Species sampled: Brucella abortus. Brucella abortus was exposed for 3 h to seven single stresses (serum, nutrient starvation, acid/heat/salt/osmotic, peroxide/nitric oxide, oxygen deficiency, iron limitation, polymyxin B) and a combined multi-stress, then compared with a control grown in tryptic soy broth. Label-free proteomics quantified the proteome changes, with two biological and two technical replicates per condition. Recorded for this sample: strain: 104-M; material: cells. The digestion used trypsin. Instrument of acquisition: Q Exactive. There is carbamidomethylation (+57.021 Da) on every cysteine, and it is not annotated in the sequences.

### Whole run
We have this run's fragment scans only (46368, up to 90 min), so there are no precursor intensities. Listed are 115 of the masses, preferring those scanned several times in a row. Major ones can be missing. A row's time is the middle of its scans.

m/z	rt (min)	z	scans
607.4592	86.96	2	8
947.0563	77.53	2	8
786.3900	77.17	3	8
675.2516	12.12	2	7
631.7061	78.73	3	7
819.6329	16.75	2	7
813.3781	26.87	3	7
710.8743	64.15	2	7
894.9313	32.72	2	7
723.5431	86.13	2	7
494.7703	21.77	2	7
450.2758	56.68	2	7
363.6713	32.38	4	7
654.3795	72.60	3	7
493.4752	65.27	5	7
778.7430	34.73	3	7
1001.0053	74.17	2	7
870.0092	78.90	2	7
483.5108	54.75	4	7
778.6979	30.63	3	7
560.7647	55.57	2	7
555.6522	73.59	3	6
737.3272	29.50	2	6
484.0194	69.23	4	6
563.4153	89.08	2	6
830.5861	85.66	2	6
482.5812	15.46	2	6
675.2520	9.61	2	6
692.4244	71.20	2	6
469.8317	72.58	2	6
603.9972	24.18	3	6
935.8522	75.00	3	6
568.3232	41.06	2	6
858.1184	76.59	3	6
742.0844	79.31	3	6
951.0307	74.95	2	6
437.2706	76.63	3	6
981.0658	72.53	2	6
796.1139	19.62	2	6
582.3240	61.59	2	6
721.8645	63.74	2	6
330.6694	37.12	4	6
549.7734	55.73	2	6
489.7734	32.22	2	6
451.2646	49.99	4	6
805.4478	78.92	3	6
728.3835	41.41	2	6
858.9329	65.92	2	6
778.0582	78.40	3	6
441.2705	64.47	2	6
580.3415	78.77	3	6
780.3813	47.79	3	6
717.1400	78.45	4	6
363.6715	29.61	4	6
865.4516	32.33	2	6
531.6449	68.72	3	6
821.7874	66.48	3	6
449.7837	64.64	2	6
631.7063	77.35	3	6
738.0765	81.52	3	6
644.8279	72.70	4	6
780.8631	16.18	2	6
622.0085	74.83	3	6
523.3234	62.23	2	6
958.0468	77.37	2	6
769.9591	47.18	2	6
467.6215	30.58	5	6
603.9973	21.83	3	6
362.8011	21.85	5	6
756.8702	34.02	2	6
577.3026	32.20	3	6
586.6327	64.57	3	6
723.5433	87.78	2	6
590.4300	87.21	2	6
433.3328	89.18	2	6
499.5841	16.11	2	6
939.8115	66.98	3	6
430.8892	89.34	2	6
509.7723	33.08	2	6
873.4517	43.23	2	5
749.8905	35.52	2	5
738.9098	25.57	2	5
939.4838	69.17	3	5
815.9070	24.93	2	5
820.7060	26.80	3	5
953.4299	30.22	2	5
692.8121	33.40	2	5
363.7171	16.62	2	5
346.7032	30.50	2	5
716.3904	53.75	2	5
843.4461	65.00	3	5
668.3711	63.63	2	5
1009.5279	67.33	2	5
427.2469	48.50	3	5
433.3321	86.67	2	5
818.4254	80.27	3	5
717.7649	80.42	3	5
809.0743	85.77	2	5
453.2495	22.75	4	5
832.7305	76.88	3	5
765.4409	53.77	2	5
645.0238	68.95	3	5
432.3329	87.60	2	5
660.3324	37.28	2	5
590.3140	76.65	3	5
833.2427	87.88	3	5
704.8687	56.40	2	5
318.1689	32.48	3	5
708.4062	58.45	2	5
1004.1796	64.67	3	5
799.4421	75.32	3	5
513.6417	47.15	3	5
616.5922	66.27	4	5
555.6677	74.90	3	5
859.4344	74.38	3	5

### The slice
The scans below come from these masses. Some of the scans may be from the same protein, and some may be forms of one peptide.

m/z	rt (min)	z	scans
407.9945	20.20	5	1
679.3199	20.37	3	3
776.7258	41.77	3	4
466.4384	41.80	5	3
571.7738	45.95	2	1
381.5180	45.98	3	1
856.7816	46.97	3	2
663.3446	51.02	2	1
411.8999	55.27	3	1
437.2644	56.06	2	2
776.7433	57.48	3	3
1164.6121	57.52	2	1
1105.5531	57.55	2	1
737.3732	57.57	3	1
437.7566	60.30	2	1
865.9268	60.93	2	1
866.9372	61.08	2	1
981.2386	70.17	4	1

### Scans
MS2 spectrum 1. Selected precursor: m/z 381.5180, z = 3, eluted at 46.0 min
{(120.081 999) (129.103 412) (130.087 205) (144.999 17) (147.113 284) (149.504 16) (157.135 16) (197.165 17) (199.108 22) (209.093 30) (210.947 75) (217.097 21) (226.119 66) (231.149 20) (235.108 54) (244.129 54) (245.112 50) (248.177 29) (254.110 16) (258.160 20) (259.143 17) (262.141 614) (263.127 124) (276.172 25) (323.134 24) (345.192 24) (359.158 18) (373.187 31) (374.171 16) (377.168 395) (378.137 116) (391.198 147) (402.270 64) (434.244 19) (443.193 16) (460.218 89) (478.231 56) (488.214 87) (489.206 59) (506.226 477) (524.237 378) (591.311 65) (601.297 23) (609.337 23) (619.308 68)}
Candidate peptides:
- KFDDLFDDK (99%)
Source protein: Nitrous-oxide reductase (nosZ, Q576Z2)
Fragment matches: 147.113 y1 +K | 262.141 y2 +D | 377.168 y3 +D | 524.237 y4 +F | 276.172 b2 +KF | 391.198 b3 +D | 506.226 b4 +D | 619.308 b5 +L | 129.103 y1-18 | 130.087 y1-17 | 244.129 y2-18 | 245.112 y2-17 | 359.158 y3-18 | 254.110 y4-17^2 | 258.160 b2-18 | 259.143 b2-17 | 373.187 b3-18 | 374.171 b3-17 | 488.214 b4-18 | 601.297 b5-18 | 248.177 a2 | 478.231 a4 | 591.311 a5 | 120.081 imm. F

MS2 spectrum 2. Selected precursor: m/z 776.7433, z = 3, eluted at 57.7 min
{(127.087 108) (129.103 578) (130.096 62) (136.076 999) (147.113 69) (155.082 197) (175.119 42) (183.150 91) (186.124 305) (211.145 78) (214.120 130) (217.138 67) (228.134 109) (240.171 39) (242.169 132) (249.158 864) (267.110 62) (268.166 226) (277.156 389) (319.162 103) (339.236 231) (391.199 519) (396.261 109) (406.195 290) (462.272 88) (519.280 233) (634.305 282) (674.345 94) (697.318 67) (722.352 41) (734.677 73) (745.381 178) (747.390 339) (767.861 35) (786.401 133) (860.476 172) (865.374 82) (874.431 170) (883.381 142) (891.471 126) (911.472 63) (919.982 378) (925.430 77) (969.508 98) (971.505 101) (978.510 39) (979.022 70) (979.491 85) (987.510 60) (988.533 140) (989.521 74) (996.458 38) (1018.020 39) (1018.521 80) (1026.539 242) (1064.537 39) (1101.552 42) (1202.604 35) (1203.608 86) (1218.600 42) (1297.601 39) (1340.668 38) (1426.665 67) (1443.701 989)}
Candidate peptides:
- YLNVGPLKPENDQLIDISGDK (99%)
Source protein: Nitrous-oxide reductase (nosZ, Q576Z2)
Fragment matches: 147.113 y1 +K | 319.162 y3 +GD | 406.195 y4 +S | 519.280 y5 +I | 634.305 y6 +D | 747.390 y7 +I | 860.476 y8 +L | 988.533 y9 +Q | 1443.701 y13 | 722.352 y13^2 | 786.401 y14^2 +K | 891.471 y16^2 +PL | 919.982 y17^2 +G | 969.508 y18^2 +V | 1026.539 y19^2 +N | 277.156 b2 +YL | 391.199 b3 +N | 129.103 y1-18 | 971.505 y9-17 | 1426.665 y13-17 | 911.472 y17-17^2 | 1018.020 y19-17^2 | 249.158 a2 | 127.087 internal GP-28 | 155.082 internal GP | 183.150 internal PL-28 | 186.124 internal NV-28 | 211.145 internal PL | 214.120 internal NV | 228.134 internal LN | 268.166 internal GPL | 396.261 internal GPLK | 697.318 internal PENDQL | 136.076 imm. Y | 1018.521 y19-17^2 13C

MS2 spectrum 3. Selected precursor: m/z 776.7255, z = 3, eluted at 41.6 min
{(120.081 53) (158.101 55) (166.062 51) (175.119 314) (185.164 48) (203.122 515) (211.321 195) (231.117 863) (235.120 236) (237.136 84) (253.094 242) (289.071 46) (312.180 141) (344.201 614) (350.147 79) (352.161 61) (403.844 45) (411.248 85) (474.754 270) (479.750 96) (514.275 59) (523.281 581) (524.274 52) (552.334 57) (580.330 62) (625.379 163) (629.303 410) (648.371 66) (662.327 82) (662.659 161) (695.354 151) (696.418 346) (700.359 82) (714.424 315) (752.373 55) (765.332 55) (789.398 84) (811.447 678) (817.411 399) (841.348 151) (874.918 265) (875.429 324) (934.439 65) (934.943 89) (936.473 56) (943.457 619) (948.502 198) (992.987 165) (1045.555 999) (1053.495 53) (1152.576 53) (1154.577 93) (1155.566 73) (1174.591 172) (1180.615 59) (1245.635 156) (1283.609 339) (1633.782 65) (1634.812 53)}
Candidate peptides:
- MVIVHDGPSFAEPHDATIVHR (99%)
Source protein: Nitrous-oxide reductase (nosZ, Q576Z2)
Fragment matches: 175.119 y1 +R | 312.180 y2 +H | 411.248 y3 +V | 625.379 y5 +TI | 696.418 y6 +A | 811.447 y7 +D | 948.502 y8 +H | 474.754 y8^2 | 1045.555 y9 +P | 523.281 y9^2 | 1174.591 y10 +E | 1245.635 y11 +A | 817.411 y15^2 | 874.918 y16^2 +D | 943.457 y17^2 +H | 992.987 y18^2 +V | 662.327 y18^3 | 231.117 b2 +MV | 344.201 b3 +I | 580.330 b5 +VH | 695.354 b6 +D | 752.373 b7 +G | 936.473 b9 +PS | 1154.577 b11 +FA | 1283.609 b12 +E | 514.275 y9-18^2 | 934.439 y17-18^2 | 934.943 y17-17^2 | 203.122 a2 | 552.334 a5 | 235.120 internal PH | 237.136 internal VH | 253.094 internal HD | 350.147 internal PHD | 352.161 internal VHD | 120.081 imm. F | 662.659 y18^3 13C

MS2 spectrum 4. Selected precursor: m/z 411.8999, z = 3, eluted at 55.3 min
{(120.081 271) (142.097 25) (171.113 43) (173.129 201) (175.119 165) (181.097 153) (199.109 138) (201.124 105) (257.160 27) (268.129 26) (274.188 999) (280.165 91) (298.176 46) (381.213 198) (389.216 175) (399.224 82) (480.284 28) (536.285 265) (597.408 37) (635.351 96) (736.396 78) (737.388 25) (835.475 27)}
Candidate peptides:
- LSPTVTVFDVR (99%)
Source protein: Nitrous-oxide reductase (nosZ, Q576Z2)
Fragment matches: 175.119 y1 +R | 274.188 y2 +V | 389.216 y3 +D | 536.285 y4 +F | 635.351 y5 +V | 736.396 y6 +T | 835.475 y7 +V | 201.124 b2 +LS | 298.176 b3 +P | 399.224 b4 +T | 257.160 y2-17 | 280.165 b3-18 | 381.213 b4-18 | 480.284 b5-18 | 173.129 a2 | 171.113 internal PT-28 | 181.097 internal PT-18 | 199.109 internal PT | 120.081 imm. F

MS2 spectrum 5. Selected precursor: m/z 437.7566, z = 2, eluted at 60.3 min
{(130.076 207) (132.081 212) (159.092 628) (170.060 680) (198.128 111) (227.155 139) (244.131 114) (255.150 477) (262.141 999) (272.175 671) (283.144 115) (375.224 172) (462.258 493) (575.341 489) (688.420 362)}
Candidate peptides:
- WLISLN(deam)K (98%)
Source protein: Nitrous-oxide reductase (nosZ, Q576Z2)
Fragment matches: 262.141 y2 +N(deam)K | 375.224 y3 +L | 462.258 y4 +S | 575.341 y5 +I | 688.420 y6 +L | 244.131 y2-18 | 272.175 a2 | 159.092 imm. W

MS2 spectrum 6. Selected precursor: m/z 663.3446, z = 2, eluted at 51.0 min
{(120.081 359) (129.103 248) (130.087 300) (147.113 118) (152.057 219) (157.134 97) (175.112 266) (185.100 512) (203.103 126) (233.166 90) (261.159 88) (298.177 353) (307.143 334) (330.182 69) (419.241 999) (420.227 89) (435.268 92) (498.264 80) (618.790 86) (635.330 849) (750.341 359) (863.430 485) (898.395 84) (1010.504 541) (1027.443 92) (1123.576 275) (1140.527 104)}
Candidate peptides:
- TTLFIDSQICK (99%)
Source protein: Nitrous-oxide reductase (nosZ, Q576Z2)
Fragment matches: 147.113 y1 +K | 307.143 y2 +C | 420.227 y3 +I | 635.330 y5 +SQ | 750.341 y6 +D | 863.430 y7 +I | 1010.504 y8 +F | 1123.576 y9 +L | 203.103 b2 +TT | 129.103 y1-18 | 130.087 y1-17 | 298.177 b3-18 | 233.166 internal LF-28 | 261.159 internal LF | 120.081 imm. F

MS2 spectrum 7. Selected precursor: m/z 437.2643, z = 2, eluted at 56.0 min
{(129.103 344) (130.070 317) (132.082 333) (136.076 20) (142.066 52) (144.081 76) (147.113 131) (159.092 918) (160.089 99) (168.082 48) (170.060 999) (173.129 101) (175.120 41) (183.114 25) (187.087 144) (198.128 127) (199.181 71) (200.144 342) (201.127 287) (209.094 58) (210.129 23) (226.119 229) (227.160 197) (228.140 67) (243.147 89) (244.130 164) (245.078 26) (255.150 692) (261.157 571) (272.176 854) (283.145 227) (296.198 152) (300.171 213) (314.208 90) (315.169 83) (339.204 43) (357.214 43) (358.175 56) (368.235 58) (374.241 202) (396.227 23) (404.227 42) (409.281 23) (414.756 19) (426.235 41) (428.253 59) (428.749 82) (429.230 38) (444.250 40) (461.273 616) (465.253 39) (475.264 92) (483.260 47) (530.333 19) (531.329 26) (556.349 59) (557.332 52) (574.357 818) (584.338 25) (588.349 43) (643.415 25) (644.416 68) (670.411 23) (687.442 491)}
Compared with scan 5, the neutral mass is about 0.98 Da lighter. Moved by the same mass: scan 5's y2 to 261.157, y3 to 374.241, y4 to 461.273, y5 to 574.357, y6 to 687.442.
Candidate peptides:
- WLISLNK (99%)
Source protein: Nitrous-oxide reductase (nosZ, Q576Z2)
Fragment matches: 147.113 y1 +K | 261.157 y2 +N | 374.241 y3 +L | 461.273 y4 +S | 574.357 y5 +I | 687.442 y6 +L | 300.171 b2 +WL | 129.103 y1-18 | 243.147 y2-18 | 244.130 y2-17 | 357.214 y3-17 | 444.250 y4-17 | 556.349 y5-18 | 557.332 y5-17 | 670.411 y6-17 | 272.176 a2 | 428.749 precursor-17^2 | 296.198 internal LIS-18 | 314.208 internal LIS | 315.169 internal SLN | 428.253 internal ISLN | 159.092 imm. W

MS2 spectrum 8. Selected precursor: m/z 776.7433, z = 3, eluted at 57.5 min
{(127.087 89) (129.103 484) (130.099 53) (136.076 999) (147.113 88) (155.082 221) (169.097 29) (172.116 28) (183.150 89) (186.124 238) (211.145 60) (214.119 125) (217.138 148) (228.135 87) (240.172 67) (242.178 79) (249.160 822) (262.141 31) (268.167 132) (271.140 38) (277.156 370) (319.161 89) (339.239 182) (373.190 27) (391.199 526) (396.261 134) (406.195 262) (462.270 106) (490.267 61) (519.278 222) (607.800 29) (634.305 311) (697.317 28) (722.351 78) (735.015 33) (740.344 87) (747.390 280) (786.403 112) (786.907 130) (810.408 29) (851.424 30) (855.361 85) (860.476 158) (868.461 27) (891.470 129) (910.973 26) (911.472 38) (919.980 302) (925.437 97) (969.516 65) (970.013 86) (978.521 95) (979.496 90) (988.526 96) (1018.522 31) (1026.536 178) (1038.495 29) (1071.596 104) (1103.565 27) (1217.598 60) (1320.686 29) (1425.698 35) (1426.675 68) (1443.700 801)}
The same precursor as scan 2 and at about the same time. Recurring here: scan 2's y9, y13, y13^2, y14^2, y16^2, y17^2, y18^2 and y19^2.
Candidate peptides:
- YLNVGPLKPENDQLIDISGDK (99%)
Source protein: Nitrous-oxide reductase (nosZ, Q576Z2)
Fragment matches: 147.113 y1 +K | 262.141 y2 +D | 319.161 y3 +G | 406.195 y4 +S | 519.278 y5 +I | 634.305 y6 +D | 747.390 y7 +I | 860.476 y8 +L | 988.526 y9 +Q | 1103.565 y10 +D | 1217.598 y11 +N | 1443.700 y13 +PE | 722.351 y13^2 | 786.403 y14^2 +K | 891.470 y16^2 +PL | 919.980 y17^2 +G | 969.516 y18^2 +V | 1026.536 y19^2 +N | 277.156 b2 +YL | 391.199 b3 +N | 490.267 b4 +V | 129.103 y1-18 | 1425.698 y13-18 | 1426.675 y13-17 | 910.973 y17-18^2 | 911.472 y17-17^2 | 373.190 b3-18 | 249.160 a2 | 462.270 a4 | 127.087 internal GP-28 | 155.082 internal GP | 183.150 internal PL-28 | 186.124 internal NV-28 | 211.145 internal PL | 214.119 internal NV | 228.135 internal LN | 268.167 internal GPL | 271.140 internal NVG | 339.239 internal PLK | 396.261 internal GPLK | 697.317 internal PENDQL | 136.076 imm. Y | 786.907 y14^2 13C | 970.013 y18^2 13C

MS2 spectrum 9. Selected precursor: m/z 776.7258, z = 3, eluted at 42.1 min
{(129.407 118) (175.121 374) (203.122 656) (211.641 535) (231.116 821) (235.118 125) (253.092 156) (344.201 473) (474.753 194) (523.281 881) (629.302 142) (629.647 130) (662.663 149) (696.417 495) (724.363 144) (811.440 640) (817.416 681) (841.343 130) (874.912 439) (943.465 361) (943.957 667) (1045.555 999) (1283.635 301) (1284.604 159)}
Same precursor as scan 3 and at about the same time. Shared peaks include scan 3's y6, y7, y8^2, y9, y9^2, y15^2, y16^2 and y17^2.
Candidate peptides:
- MVIVHDGPSFAEPHDATIVHR (99%)
Source protein: Nitrous-oxide reductase (nosZ, Q576Z2)
Fragment matches: 175.121 y1 +R | 696.417 y6 | 811.440 y7 +D | 474.753 y8^2 +H | 1045.555 y9 +P | 523.281 y9^2 | 817.416 y15^2 | 874.912 y16^2 +D | 943.465 y17^2 +H | 231.116 b2 +MV | 344.201 b3 +I | 203.122 a2 | 235.118 internal PH | 253.092 internal HD

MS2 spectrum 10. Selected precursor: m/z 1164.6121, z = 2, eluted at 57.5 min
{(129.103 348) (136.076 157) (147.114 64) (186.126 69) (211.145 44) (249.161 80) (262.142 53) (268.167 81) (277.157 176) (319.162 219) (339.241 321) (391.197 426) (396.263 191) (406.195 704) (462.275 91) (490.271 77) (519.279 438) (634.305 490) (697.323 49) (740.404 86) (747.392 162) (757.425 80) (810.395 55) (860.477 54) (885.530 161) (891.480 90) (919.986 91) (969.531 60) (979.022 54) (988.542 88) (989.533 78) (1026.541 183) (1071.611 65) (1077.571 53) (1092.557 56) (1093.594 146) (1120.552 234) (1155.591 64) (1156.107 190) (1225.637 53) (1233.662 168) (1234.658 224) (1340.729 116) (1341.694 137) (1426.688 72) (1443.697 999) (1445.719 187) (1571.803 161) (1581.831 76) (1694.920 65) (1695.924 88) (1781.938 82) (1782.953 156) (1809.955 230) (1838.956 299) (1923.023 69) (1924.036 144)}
Same neutral mass as scan 2, in a different charge state and at about the same time. The peaks in common include scan 2's y6, y7, y8, y9, y13, y16^2, y17^2 and y19^2.
Candidate peptides:
- YLNVGPLKPENDQLIDISGDK (99%)
Source protein: Nitrous-oxide reductase (nosZ, Q576Z2)
Fragment matches: 147.114 y1 +K | 262.142 y2 +D | 319.162 y3 +G | 406.195 y4 +S | 519.279 y5 +I | 634.305 y6 +D | 747.392 y7 +I | 860.477 y8 +L | 988.542 y9 +Q | 1443.697 y13 | 1571.803 y14 +K | 1781.938 y16 +PL | 891.480 y16^2 | 1838.956 y17 +G | 919.986 y17^2 | 969.531 y18^2 +V | 1026.541 y19^2 +N | 277.157 b2 +YL | 391.197 b3 +N | 490.271 b4 +V | 757.425 b7 +GPL | 885.530 b8 +K | 1581.831 b14 | 1694.920 b15 +I | 1809.955 b16 +D | 1923.023 b17 +I | 129.103 y1-18 | 1426.688 y13-17 | 740.404 b7-17 | 1093.594 b10-18 | 249.161 a2 | 462.275 a4 | 1155.591 precursor-18^2 | 1156.107 precursor-17^2 | 211.145 internal PL | 268.167 internal GPL | 339.241 internal PLK | 396.263 internal GPLK | 697.323 internal PENDQL | 136.076 imm. Y | 1695.924 b15 13C | 1782.953 y16 13C | 1924.036 b17 13C

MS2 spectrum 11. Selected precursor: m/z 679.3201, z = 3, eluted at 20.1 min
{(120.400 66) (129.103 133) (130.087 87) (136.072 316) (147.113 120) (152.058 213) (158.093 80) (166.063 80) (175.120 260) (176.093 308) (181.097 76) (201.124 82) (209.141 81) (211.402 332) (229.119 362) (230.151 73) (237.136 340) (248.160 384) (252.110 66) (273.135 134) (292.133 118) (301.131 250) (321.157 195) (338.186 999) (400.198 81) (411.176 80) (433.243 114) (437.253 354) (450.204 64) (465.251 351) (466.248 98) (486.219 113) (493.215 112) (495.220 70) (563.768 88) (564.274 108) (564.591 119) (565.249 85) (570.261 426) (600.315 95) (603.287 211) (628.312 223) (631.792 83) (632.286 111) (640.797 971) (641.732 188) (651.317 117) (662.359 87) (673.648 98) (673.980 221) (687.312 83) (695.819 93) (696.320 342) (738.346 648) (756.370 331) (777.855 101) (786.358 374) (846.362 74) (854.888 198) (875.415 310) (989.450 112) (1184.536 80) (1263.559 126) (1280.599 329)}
Candidate peptides:
- LDVHYQPGHNHSSMGQTK (99%)
Source protein: Nitrous-oxide reductase (nosZ, Q576Z2)
Fragment matches: 147.113 y1 +K | 248.160 y2 +T | 433.243 y4 +GQ | 651.317 y6 +SM | 738.346 y7 +S | 875.415 y8 +H | 989.450 y9 +N | 1280.599 y12 +PGH | 640.797 y12^2 | 786.358 y14^2 +YQ | 854.888 y15^2 +H | 570.261 y15^3 | 603.287 y16^3 +V | 229.119 b2 +LD | 465.251 b4 +VH | 628.312 b5 +Y | 756.370 b6 +Q | 129.103 y1-18 | 130.087 y1-17 | 230.151 y2-18 | 486.219 y9-18^2 | 1263.559 y12-17 | 631.792 y12-18^2 | 632.286 y12-17^2 | 695.819 y13-18^2 | 696.320 y13-17^2 | 201.124 a2 | 437.253 a4 | 600.315 a5 | 673.648 precursor-17^3 | 209.141 internal VH-28 | 237.136 internal VH | 252.110 internal HN | 273.135 internal HY-28 | 292.133 internal YQ | 301.131 internal HY | 400.198 internal VHY | 673.980 precursor-17^3 13C

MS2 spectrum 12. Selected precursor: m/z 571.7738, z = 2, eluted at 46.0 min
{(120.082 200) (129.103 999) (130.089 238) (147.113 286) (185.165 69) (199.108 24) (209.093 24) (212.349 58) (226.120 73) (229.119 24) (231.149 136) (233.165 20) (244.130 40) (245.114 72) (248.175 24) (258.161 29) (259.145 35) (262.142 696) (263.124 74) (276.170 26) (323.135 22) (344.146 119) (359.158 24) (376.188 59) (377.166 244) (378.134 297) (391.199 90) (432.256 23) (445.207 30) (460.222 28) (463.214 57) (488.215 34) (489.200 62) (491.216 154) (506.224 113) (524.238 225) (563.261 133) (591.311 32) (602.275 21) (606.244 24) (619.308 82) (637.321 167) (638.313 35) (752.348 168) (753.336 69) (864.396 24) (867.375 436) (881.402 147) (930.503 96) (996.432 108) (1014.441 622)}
The same neutral mass as scan 1, at another charge and at about the same time. The peaks in common include that scan's b2, b3, b4, b5, y1, y2, y3 and y4.
Candidate peptides:
- KFDDLFDDK (99%)
Source protein: Nitrous-oxide reductase (nosZ, Q576Z2)
Fragment matches: 147.113 y1 +K | 262.142 y2 +D | 377.166 y3 +D | 524.238 y4 +F | 637.321 y5 +L | 752.348 y6 +D | 867.375 y7 +D | 1014.441 y8 +F | 276.170 b2 +KF | 391.199 b3 +D | 506.224 b4 +D | 619.308 b5 +L | 881.402 b7 +FD | 996.432 b8 +D | 129.103 y1-18 | 244.130 y2-18 | 245.114 y2-17 | 359.158 y3-18 | 258.161 b2-18 | 259.145 b2-17 | 488.215 b4-18 | 489.200 b4-17 | 602.275 b5-17 | 248.175 a2 | 591.311 a5 | 563.261 precursor-17^2 | 229.119 internal DL | 344.146 internal DDL | 376.188 internal DLF | 491.216 internal FDDL | 120.082 imm. F

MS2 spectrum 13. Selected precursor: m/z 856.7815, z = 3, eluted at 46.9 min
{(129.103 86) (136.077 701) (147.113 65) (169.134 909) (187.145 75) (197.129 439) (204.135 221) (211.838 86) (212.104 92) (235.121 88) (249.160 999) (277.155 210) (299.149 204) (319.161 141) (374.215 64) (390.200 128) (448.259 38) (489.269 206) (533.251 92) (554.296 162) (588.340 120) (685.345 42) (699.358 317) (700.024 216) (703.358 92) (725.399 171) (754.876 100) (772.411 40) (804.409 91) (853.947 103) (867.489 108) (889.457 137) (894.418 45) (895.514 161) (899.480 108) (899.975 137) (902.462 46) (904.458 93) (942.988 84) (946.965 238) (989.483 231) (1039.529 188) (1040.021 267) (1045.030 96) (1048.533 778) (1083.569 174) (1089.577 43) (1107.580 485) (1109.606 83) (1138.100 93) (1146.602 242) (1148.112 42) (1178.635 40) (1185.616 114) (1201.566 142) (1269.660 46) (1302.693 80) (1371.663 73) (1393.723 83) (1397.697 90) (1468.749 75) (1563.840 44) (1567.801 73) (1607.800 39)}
Candidate peptides:
- YIPVPNSPHGINTAPDGIHVVAN(deam)GK (99%)
Source protein: Nitrous-oxide reductase (nosZ, Q576Z2)
Fragment matches: 147.113 y1 +K | 204.135 y2 +G | 319.161 y3 +N(deam) | 390.200 y4 +A | 489.269 y5 +V | 588.340 y6 +V | 725.399 y7 +H | 895.514 y9 +GI | 448.259 y9^2 | 1107.580 y11 +PD | 554.296 y11^2 | 1178.635 y12 +A | 1393.723 y14 +NT | 1563.840 y16 +GI | 899.480 y18^2 +PH | 942.988 y19^2 +S | 1048.533 y21^2 +PN | 1146.602 y23^2 +PV | 277.155 b2 +YI | 374.215 b3 +P | 129.103 y1-18 | 1089.577 y11-18 | 1039.529 y21-18^2 | 1040.021 y21-17^2 | 1138.100 y23-17^2 | 249.160 a2 | 169.134 internal PV-28 | 197.129 internal PV | 212.104 internal PN | 235.121 internal PH | 533.251 internal PNSPH | 136.077 imm. Y | 899.975 y18^2 13C

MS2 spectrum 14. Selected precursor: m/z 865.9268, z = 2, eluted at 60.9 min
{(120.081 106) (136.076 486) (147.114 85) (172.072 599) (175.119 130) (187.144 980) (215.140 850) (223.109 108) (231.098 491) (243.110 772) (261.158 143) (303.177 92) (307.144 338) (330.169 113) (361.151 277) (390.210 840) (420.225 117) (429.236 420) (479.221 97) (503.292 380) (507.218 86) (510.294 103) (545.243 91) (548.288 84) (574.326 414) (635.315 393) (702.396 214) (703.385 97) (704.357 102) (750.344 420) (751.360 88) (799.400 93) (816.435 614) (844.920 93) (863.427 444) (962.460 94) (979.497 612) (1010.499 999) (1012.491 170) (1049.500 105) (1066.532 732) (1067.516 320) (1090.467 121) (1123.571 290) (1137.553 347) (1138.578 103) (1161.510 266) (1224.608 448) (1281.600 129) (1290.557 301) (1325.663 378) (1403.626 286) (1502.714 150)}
Relative to scan 6, this peptide measures about 405.16 Da heavier. Recurring here: scan 6's y1, y2, y3, y5, y6, y7, y8 and y9.
Candidate peptides:
- GNAYTTLFIDSQICK (99%)
Source protein: Nitrous-oxide reductase (nosZ, Q576Z2)
Fragment matches: 147.114 y1 +K | 307.144 y2 +C | 420.225 y3 +I | 548.288 y4 +Q | 635.315 y5 +S | 750.344 y6 +D | 863.427 y7 +I | 1010.499 y8 +F | 1123.571 y9 +L | 1224.608 y10 +T | 1325.663 y11 +T | 172.072 b2 +GN | 243.110 b3 +A | 507.218 b5 +YT | 479.221 a5 | 120.081 imm. F | 136.076 imm. Y

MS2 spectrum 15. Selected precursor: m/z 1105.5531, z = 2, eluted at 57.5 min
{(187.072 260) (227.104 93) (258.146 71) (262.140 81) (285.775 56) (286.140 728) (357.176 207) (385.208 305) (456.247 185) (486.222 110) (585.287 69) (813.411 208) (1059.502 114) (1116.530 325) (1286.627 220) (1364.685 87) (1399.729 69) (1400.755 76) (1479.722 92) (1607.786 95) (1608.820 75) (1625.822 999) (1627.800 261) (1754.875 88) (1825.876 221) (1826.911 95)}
Candidate peptides:
- DAVVAEPELGLGPLHTAYDDK (99%)
Source protein: Nitrous-oxide reductase (nosZ, Q576Z2)
Fragment matches: 262.140 y2 +DK | 1059.502 y9 | 1116.530 y10 +G | 1286.627 y12 +GL | 1399.729 y13 +L | 1625.822 y15 +PE | 813.411 y15^2 | 1754.875 y16 +E | 1825.876 y17 +A | 187.072 b2 +DA | 286.140 b3 +V | 385.208 b4 +V | 456.247 b5 +A | 585.287 b6 +E | 1607.786 y15-18 | 258.146 a3 | 227.104 internal EP

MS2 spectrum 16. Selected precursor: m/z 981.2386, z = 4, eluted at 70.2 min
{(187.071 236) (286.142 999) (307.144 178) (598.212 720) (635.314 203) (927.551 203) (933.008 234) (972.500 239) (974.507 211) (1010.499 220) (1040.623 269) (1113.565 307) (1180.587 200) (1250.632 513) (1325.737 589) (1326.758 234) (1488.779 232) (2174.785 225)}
Relative to scan 14, the neutral mass is about 2191.09 Da heavier. The peaks in common include scan 14's y2, y5 and y8.
Candidate peptides:
- DAVVAEPELGLGPLHTAYDDKGNAYTTLFIDSQICK (60%)
Source protein: Nitrous-oxide reductase (nosZ, Q576Z2), if the peptide is right
Fragment matches: 307.144 y2 +CK | 635.314 y5 +SQI | 1010.499 y8 +FID | 187.071 b2 +DA | 286.142 b3 +V

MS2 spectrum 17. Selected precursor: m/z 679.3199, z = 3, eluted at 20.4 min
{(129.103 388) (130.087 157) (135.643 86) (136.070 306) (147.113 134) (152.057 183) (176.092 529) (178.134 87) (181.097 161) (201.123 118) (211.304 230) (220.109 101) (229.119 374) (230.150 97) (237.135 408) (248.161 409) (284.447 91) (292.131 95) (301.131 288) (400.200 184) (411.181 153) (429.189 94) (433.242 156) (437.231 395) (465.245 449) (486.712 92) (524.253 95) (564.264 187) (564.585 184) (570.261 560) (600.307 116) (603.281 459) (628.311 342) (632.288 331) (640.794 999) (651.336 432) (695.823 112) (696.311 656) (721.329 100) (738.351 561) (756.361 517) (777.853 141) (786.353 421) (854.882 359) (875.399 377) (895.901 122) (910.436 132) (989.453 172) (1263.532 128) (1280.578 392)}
The same precursor as scan 11 and at about the same time. The peaks in common include scan 11's y8, y9, y12, y12^2, y14^2, y15^2, y15^3 and y16^3.
Candidate peptides:
- LDVHYQPGHNHSSMGQTK (99%)
Source protein: Nitrous-oxide reductase (nosZ, Q576Z2)
Fragment matches: 147.113 y1 +K | 248.161 y2 +T | 433.242 y4 +GQ | 738.351 y7 +SSM | 875.399 y8 +H | 989.453 y9 +N | 1280.578 y12 +PGH | 640.794 y12^2 | 786.353 y14^2 +YQ | 854.882 y15^2 +H | 570.261 y15^3 | 603.281 y16^3 +V | 229.119 b2 +LD | 465.245 b4 +VH | 628.311 b5 +Y | 756.361 b6 +Q | 910.436 b8 +PG | 524.253 b9^2 +H | 129.103 y1-18 | 130.087 y1-17 | 230.150 y2-18 | 721.329 y7-17 | 486.712 y9-17^2 | 1263.532 y12-17 | 632.288 y12-17^2 | 695.823 y13-18^2 | 696.311 y13-17^2 | 777.853 y14-17^2 | 895.901 y16-17^2 | 201.123 a2 | 237.135 internal VH | 292.131 internal YQ | 301.131 internal HY | 400.200 internal VHY | 429.189 internal HYQ

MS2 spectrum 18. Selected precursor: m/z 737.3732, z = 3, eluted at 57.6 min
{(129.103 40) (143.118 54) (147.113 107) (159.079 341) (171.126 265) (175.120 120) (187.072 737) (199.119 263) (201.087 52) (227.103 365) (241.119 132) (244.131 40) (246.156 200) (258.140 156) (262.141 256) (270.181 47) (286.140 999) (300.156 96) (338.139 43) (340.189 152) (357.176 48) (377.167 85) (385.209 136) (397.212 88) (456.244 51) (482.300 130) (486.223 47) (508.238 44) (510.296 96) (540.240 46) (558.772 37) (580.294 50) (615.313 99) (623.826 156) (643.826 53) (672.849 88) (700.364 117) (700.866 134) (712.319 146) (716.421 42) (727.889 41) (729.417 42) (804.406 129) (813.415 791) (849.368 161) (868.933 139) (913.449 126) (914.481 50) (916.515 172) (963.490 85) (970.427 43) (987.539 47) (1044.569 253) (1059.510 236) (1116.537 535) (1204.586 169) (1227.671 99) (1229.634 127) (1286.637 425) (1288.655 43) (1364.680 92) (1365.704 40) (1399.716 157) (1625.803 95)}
The same neutral mass as scan 15, at another charge and at about the same time. Shared peaks include that scan's b5, y2, y9, y10, y12, y13, y15 and y15^2.
Candidate peptides:
- DAVVAEPELGLGPLHTAYDDK (99%)
Source protein: Nitrous-oxide reductase (nosZ, Q576Z2)
Fragment matches: 147.113 y1 +K | 262.141 y2 +D | 377.167 y3 +D | 540.240 y4 +Y | 712.319 y6 +TA | 849.368 y7 +H | 1059.510 y9 +PL | 1116.537 y10 +G | 558.772 y10^2 | 1229.634 y11 +L | 615.313 y11^2 | 1286.637 y12 +G | 643.826 y12^2 | 1399.716 y13 +L | 700.364 y13^2 | 1625.803 y15 +PE | 813.415 y15^2 | 913.449 y17^2 +AE | 187.072 b2 +DA | 286.140 b3 +V | 385.209 b4 +V | 456.244 b5 +A | 129.103 y1-18 | 244.131 y2-18 | 804.406 y15-18^2 | 868.933 y16-18^2 | 963.490 b10-18 | 159.079 a2 | 201.087 internal AE | 227.103 internal EP | 270.181 internal AVV | 300.156 internal VAE | 340.189 internal PEL | 397.212 internal VAEP | 510.296 internal PELGL | 700.866 y13^2 13C

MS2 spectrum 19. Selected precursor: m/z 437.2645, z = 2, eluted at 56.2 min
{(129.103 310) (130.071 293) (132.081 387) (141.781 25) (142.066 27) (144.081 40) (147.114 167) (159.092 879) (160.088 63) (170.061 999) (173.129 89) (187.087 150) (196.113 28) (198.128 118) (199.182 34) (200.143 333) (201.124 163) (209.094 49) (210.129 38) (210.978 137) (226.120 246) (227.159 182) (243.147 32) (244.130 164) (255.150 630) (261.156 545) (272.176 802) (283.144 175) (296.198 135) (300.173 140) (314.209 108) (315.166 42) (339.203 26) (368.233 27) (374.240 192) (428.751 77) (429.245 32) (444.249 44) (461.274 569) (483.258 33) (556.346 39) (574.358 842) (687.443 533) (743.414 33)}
Same precursor as scan 7 and at about the same time. The peaks in common include scan 7's b2, y1, y2, y3, y4, y5 and y6.
Candidate peptides:
- WLISLNK (99%)
Source protein: Nitrous-oxide reductase (nosZ, Q576Z2)
Fragment matches: 147.114 y1 +K | 261.156 y2 +N | 374.240 y3 +L | 461.274 y4 +S | 574.358 y5 +I | 687.443 y6 +L | 300.173 b2 +WL | 129.103 y1-18 | 243.147 y2-18 | 244.130 y2-17 | 444.249 y4-17 | 556.346 y5-18 | 272.176 a2 | 428.751 precursor-17^2 | 173.129 internal IS-28 | 201.124 internal IS | 296.198 internal LIS-18 | 314.209 internal LIS | 315.166 internal SLN | 159.092 imm. W

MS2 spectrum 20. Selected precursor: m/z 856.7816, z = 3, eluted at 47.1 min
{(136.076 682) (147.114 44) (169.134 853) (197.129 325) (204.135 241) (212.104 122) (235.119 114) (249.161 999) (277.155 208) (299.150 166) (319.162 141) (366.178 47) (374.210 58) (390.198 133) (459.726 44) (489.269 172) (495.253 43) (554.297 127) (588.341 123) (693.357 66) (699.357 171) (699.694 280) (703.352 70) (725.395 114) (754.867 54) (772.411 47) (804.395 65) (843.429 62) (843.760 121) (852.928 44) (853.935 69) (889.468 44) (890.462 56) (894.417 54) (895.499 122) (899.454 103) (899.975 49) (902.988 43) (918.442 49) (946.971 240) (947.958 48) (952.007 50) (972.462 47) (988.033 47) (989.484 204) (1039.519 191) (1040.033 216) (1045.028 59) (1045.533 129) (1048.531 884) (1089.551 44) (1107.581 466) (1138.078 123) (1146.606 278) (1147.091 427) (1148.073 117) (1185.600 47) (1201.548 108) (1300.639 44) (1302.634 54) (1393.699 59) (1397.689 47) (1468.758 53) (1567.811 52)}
Same precursor as scan 13 and at about the same time. Shared peaks include that scan's y6, y7, y9, y11, y11^2, y14, y21^2 and y23^2.
Candidate peptides:
- YIPVPNSPHGINTAPDGIHVVAN(deam)GK (99%)
Source protein: Nitrous-oxide reductase (nosZ, Q576Z2)
Fragment matches: 147.114 y1 +K | 204.135 y2 +G | 319.162 y3 +N(deam) | 390.198 y4 +A | 489.269 y5 +V | 588.341 y6 +V | 725.395 y7 +H | 895.499 y9 +GI | 1107.581 y11 +PD | 554.297 y11^2 | 1393.699 y14 +NTA | 899.454 y18^2 | 1048.531 y21^2 +PNS | 1146.606 y23^2 +PV | 277.155 b2 +YI | 374.210 b3 +P | 1089.551 y11-18 | 890.462 y18-18^2 | 1039.519 y21-18^2 | 1040.033 y21-17^2 | 1138.078 y23-17^2 | 249.161 a2 | 169.134 internal PV-28 | 197.129 internal PV | 212.104 internal PN | 235.119 internal PH | 136.076 imm. Y

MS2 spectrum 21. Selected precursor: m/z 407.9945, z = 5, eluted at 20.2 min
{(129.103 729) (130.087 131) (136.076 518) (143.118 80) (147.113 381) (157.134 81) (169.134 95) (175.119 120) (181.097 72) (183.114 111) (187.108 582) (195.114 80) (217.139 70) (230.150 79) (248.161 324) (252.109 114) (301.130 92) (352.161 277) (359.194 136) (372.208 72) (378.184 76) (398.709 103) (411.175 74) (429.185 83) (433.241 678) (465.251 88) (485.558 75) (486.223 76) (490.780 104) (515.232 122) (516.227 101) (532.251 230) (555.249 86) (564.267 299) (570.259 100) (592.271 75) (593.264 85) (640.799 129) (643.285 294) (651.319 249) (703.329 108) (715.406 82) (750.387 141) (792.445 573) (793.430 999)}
The same neutral mass as scan 17, in a different charge state and at about the same time. The peaks in common include scan 17's b4, y1, y2, y4, y12^2 and y15^3.
Candidate peptides:
- LDVHYQPGHNHSSMGQTK (90%)
Source protein: Nitrous-oxide reductase (nosZ, Q576Z2)
Fragment matches: 147.113 y1 +K | 248.161 y2 +T | 433.241 y4 +GQ | 651.319 y6 +SM | 592.271 y11^2 | 640.799 y12^2 +P | 570.259 y15^3 +HYQ | 465.251 b4 | 129.103 y1-18 | 130.087 y1-17 | 230.150 y2-18 | 359.194 y3-17 | 486.223 y9-18^2 | 555.249 y10-17^2 | 352.161 internal DVH | 136.076 imm. Y

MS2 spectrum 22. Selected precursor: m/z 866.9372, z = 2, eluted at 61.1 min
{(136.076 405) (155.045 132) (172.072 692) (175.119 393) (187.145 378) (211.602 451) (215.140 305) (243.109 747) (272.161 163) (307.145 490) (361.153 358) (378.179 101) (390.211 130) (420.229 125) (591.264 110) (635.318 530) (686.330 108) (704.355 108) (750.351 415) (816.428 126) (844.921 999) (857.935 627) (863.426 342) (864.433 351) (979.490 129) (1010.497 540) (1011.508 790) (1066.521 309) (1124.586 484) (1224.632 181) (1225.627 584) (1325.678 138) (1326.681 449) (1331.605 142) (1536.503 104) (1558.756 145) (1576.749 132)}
Candidate peptides:
- GNAYTTLFIDSQICK isolated at M+2 (90%)
Source protein: Nitrous-oxide reductase (nosZ, Q576Z2)
Fragment matches: 307.145 y2 +CK | 420.229 y3 +I | 635.318 y5 +SQ | 750.351 y6 +D | 863.426 y7 +I | 1010.497 y8 +F | 1224.632 y10 +TL | 1325.678 y11 +T | 172.072 b2 +GN | 243.109 b3 +A | 155.045 b2-17 | 136.076 imm. Y | 864.433 y7 13C | 1011.508 y8 13C | 1225.627 y10 13C | 1326.681 y11 13C

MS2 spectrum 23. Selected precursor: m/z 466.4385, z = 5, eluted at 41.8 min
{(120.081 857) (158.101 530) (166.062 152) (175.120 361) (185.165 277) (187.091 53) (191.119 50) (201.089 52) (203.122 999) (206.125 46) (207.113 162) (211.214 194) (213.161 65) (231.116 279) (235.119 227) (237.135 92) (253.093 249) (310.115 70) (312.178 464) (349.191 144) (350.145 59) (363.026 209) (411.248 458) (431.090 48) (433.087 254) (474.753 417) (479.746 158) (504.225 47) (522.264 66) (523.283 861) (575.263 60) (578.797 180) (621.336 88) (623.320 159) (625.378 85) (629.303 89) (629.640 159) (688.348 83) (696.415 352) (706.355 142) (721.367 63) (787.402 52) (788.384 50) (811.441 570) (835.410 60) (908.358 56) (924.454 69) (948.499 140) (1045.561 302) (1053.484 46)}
Same neutral mass as scan 9, in a different charge state and at about the same time. Shared peaks include scan 9's b2, y1, y6, y7, y8^2, y9 and y9^2.
Candidate peptides:
- MVIVHDGPSFAEPHDATIVHR (99%)
Source protein: Nitrous-oxide reductase (nosZ, Q576Z2)
Fragment matches: 175.120 y1 +R | 312.178 y2 +H | 411.248 y3 +V | 206.125 y3^2 | 625.378 y5 +TI | 696.415 y6 +A | 811.441 y7 +D | 948.499 y8 +H | 474.753 y8^2 | 1045.561 y9 +P | 523.283 y9^2 | 349.191 y9^3 | 623.320 y11^2 +AE | 629.303 y17^3 | 231.116 b2 +MV | 578.797 y10-18^2 | 688.348 y12-17^2 | 203.122 a2 | 185.165 internal VI-28 | 201.089 internal AE | 213.161 internal VI | 235.119 internal PH | 237.135 internal VH | 253.093 internal HD | 310.115 internal HDG | 350.145 internal PHD | 120.081 imm. F | 629.640 y17^3 13C

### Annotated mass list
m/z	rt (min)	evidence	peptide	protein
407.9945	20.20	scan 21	LDVHYQPGHNHSSMGQTK	nosZ
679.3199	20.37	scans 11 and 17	LDVHYQPGHNHSSMGQTK	nosZ
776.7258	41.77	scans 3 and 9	MVIVHDGPSFAEPHDATIVHR	nosZ
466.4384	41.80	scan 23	MVIVHDGPSFAEPHDATIVHR	nosZ
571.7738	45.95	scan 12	KFDDLFDDK	nosZ
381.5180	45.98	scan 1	KFDDLFDDK	nosZ
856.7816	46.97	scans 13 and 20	YIPVPNSPHGINTAPDGIHVVAN(deam)GK	nosZ
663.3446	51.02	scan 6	TTLFIDSQICK	nosZ
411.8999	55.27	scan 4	LSPTVTVFDVR	nosZ
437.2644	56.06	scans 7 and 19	WLISLNK	nosZ
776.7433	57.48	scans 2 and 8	YLNVGPLKPENDQLIDISGDK	nosZ
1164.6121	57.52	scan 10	YLNVGPLKPENDQLIDISGDK	nosZ
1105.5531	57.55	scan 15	DAVVAEPELGLGPLHTAYDDK	nosZ
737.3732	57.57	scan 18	DAVVAEPELGLGPLHTAYDDK	nosZ
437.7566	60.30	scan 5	WLISLN(deam)K	nosZ
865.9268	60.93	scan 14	GNAYTTLFIDSQICK	nosZ
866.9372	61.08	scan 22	GNAYTTLFIDSQICK isolated at M+2	nosZ
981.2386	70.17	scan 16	DAVVAEPELGLGPLHTAYDDKGNAYTTLFIDSQICK (uncertain)	nosZ, if the peptide is right

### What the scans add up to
- Scans 1, 2, 3, 4, 5, 6, 7, 8, 9, 10, 11, 12, 13, 14, 15, 17, 18, 19, 20, 21, 22 and 23: 10 peptides of Nitrous-oxide reductase (nosZ, Q576Z2). These scans cover residues 318-362, 367-402, 424-441, 447-453 and 459-500 of its 639 residues. Scan 16 may belong here too.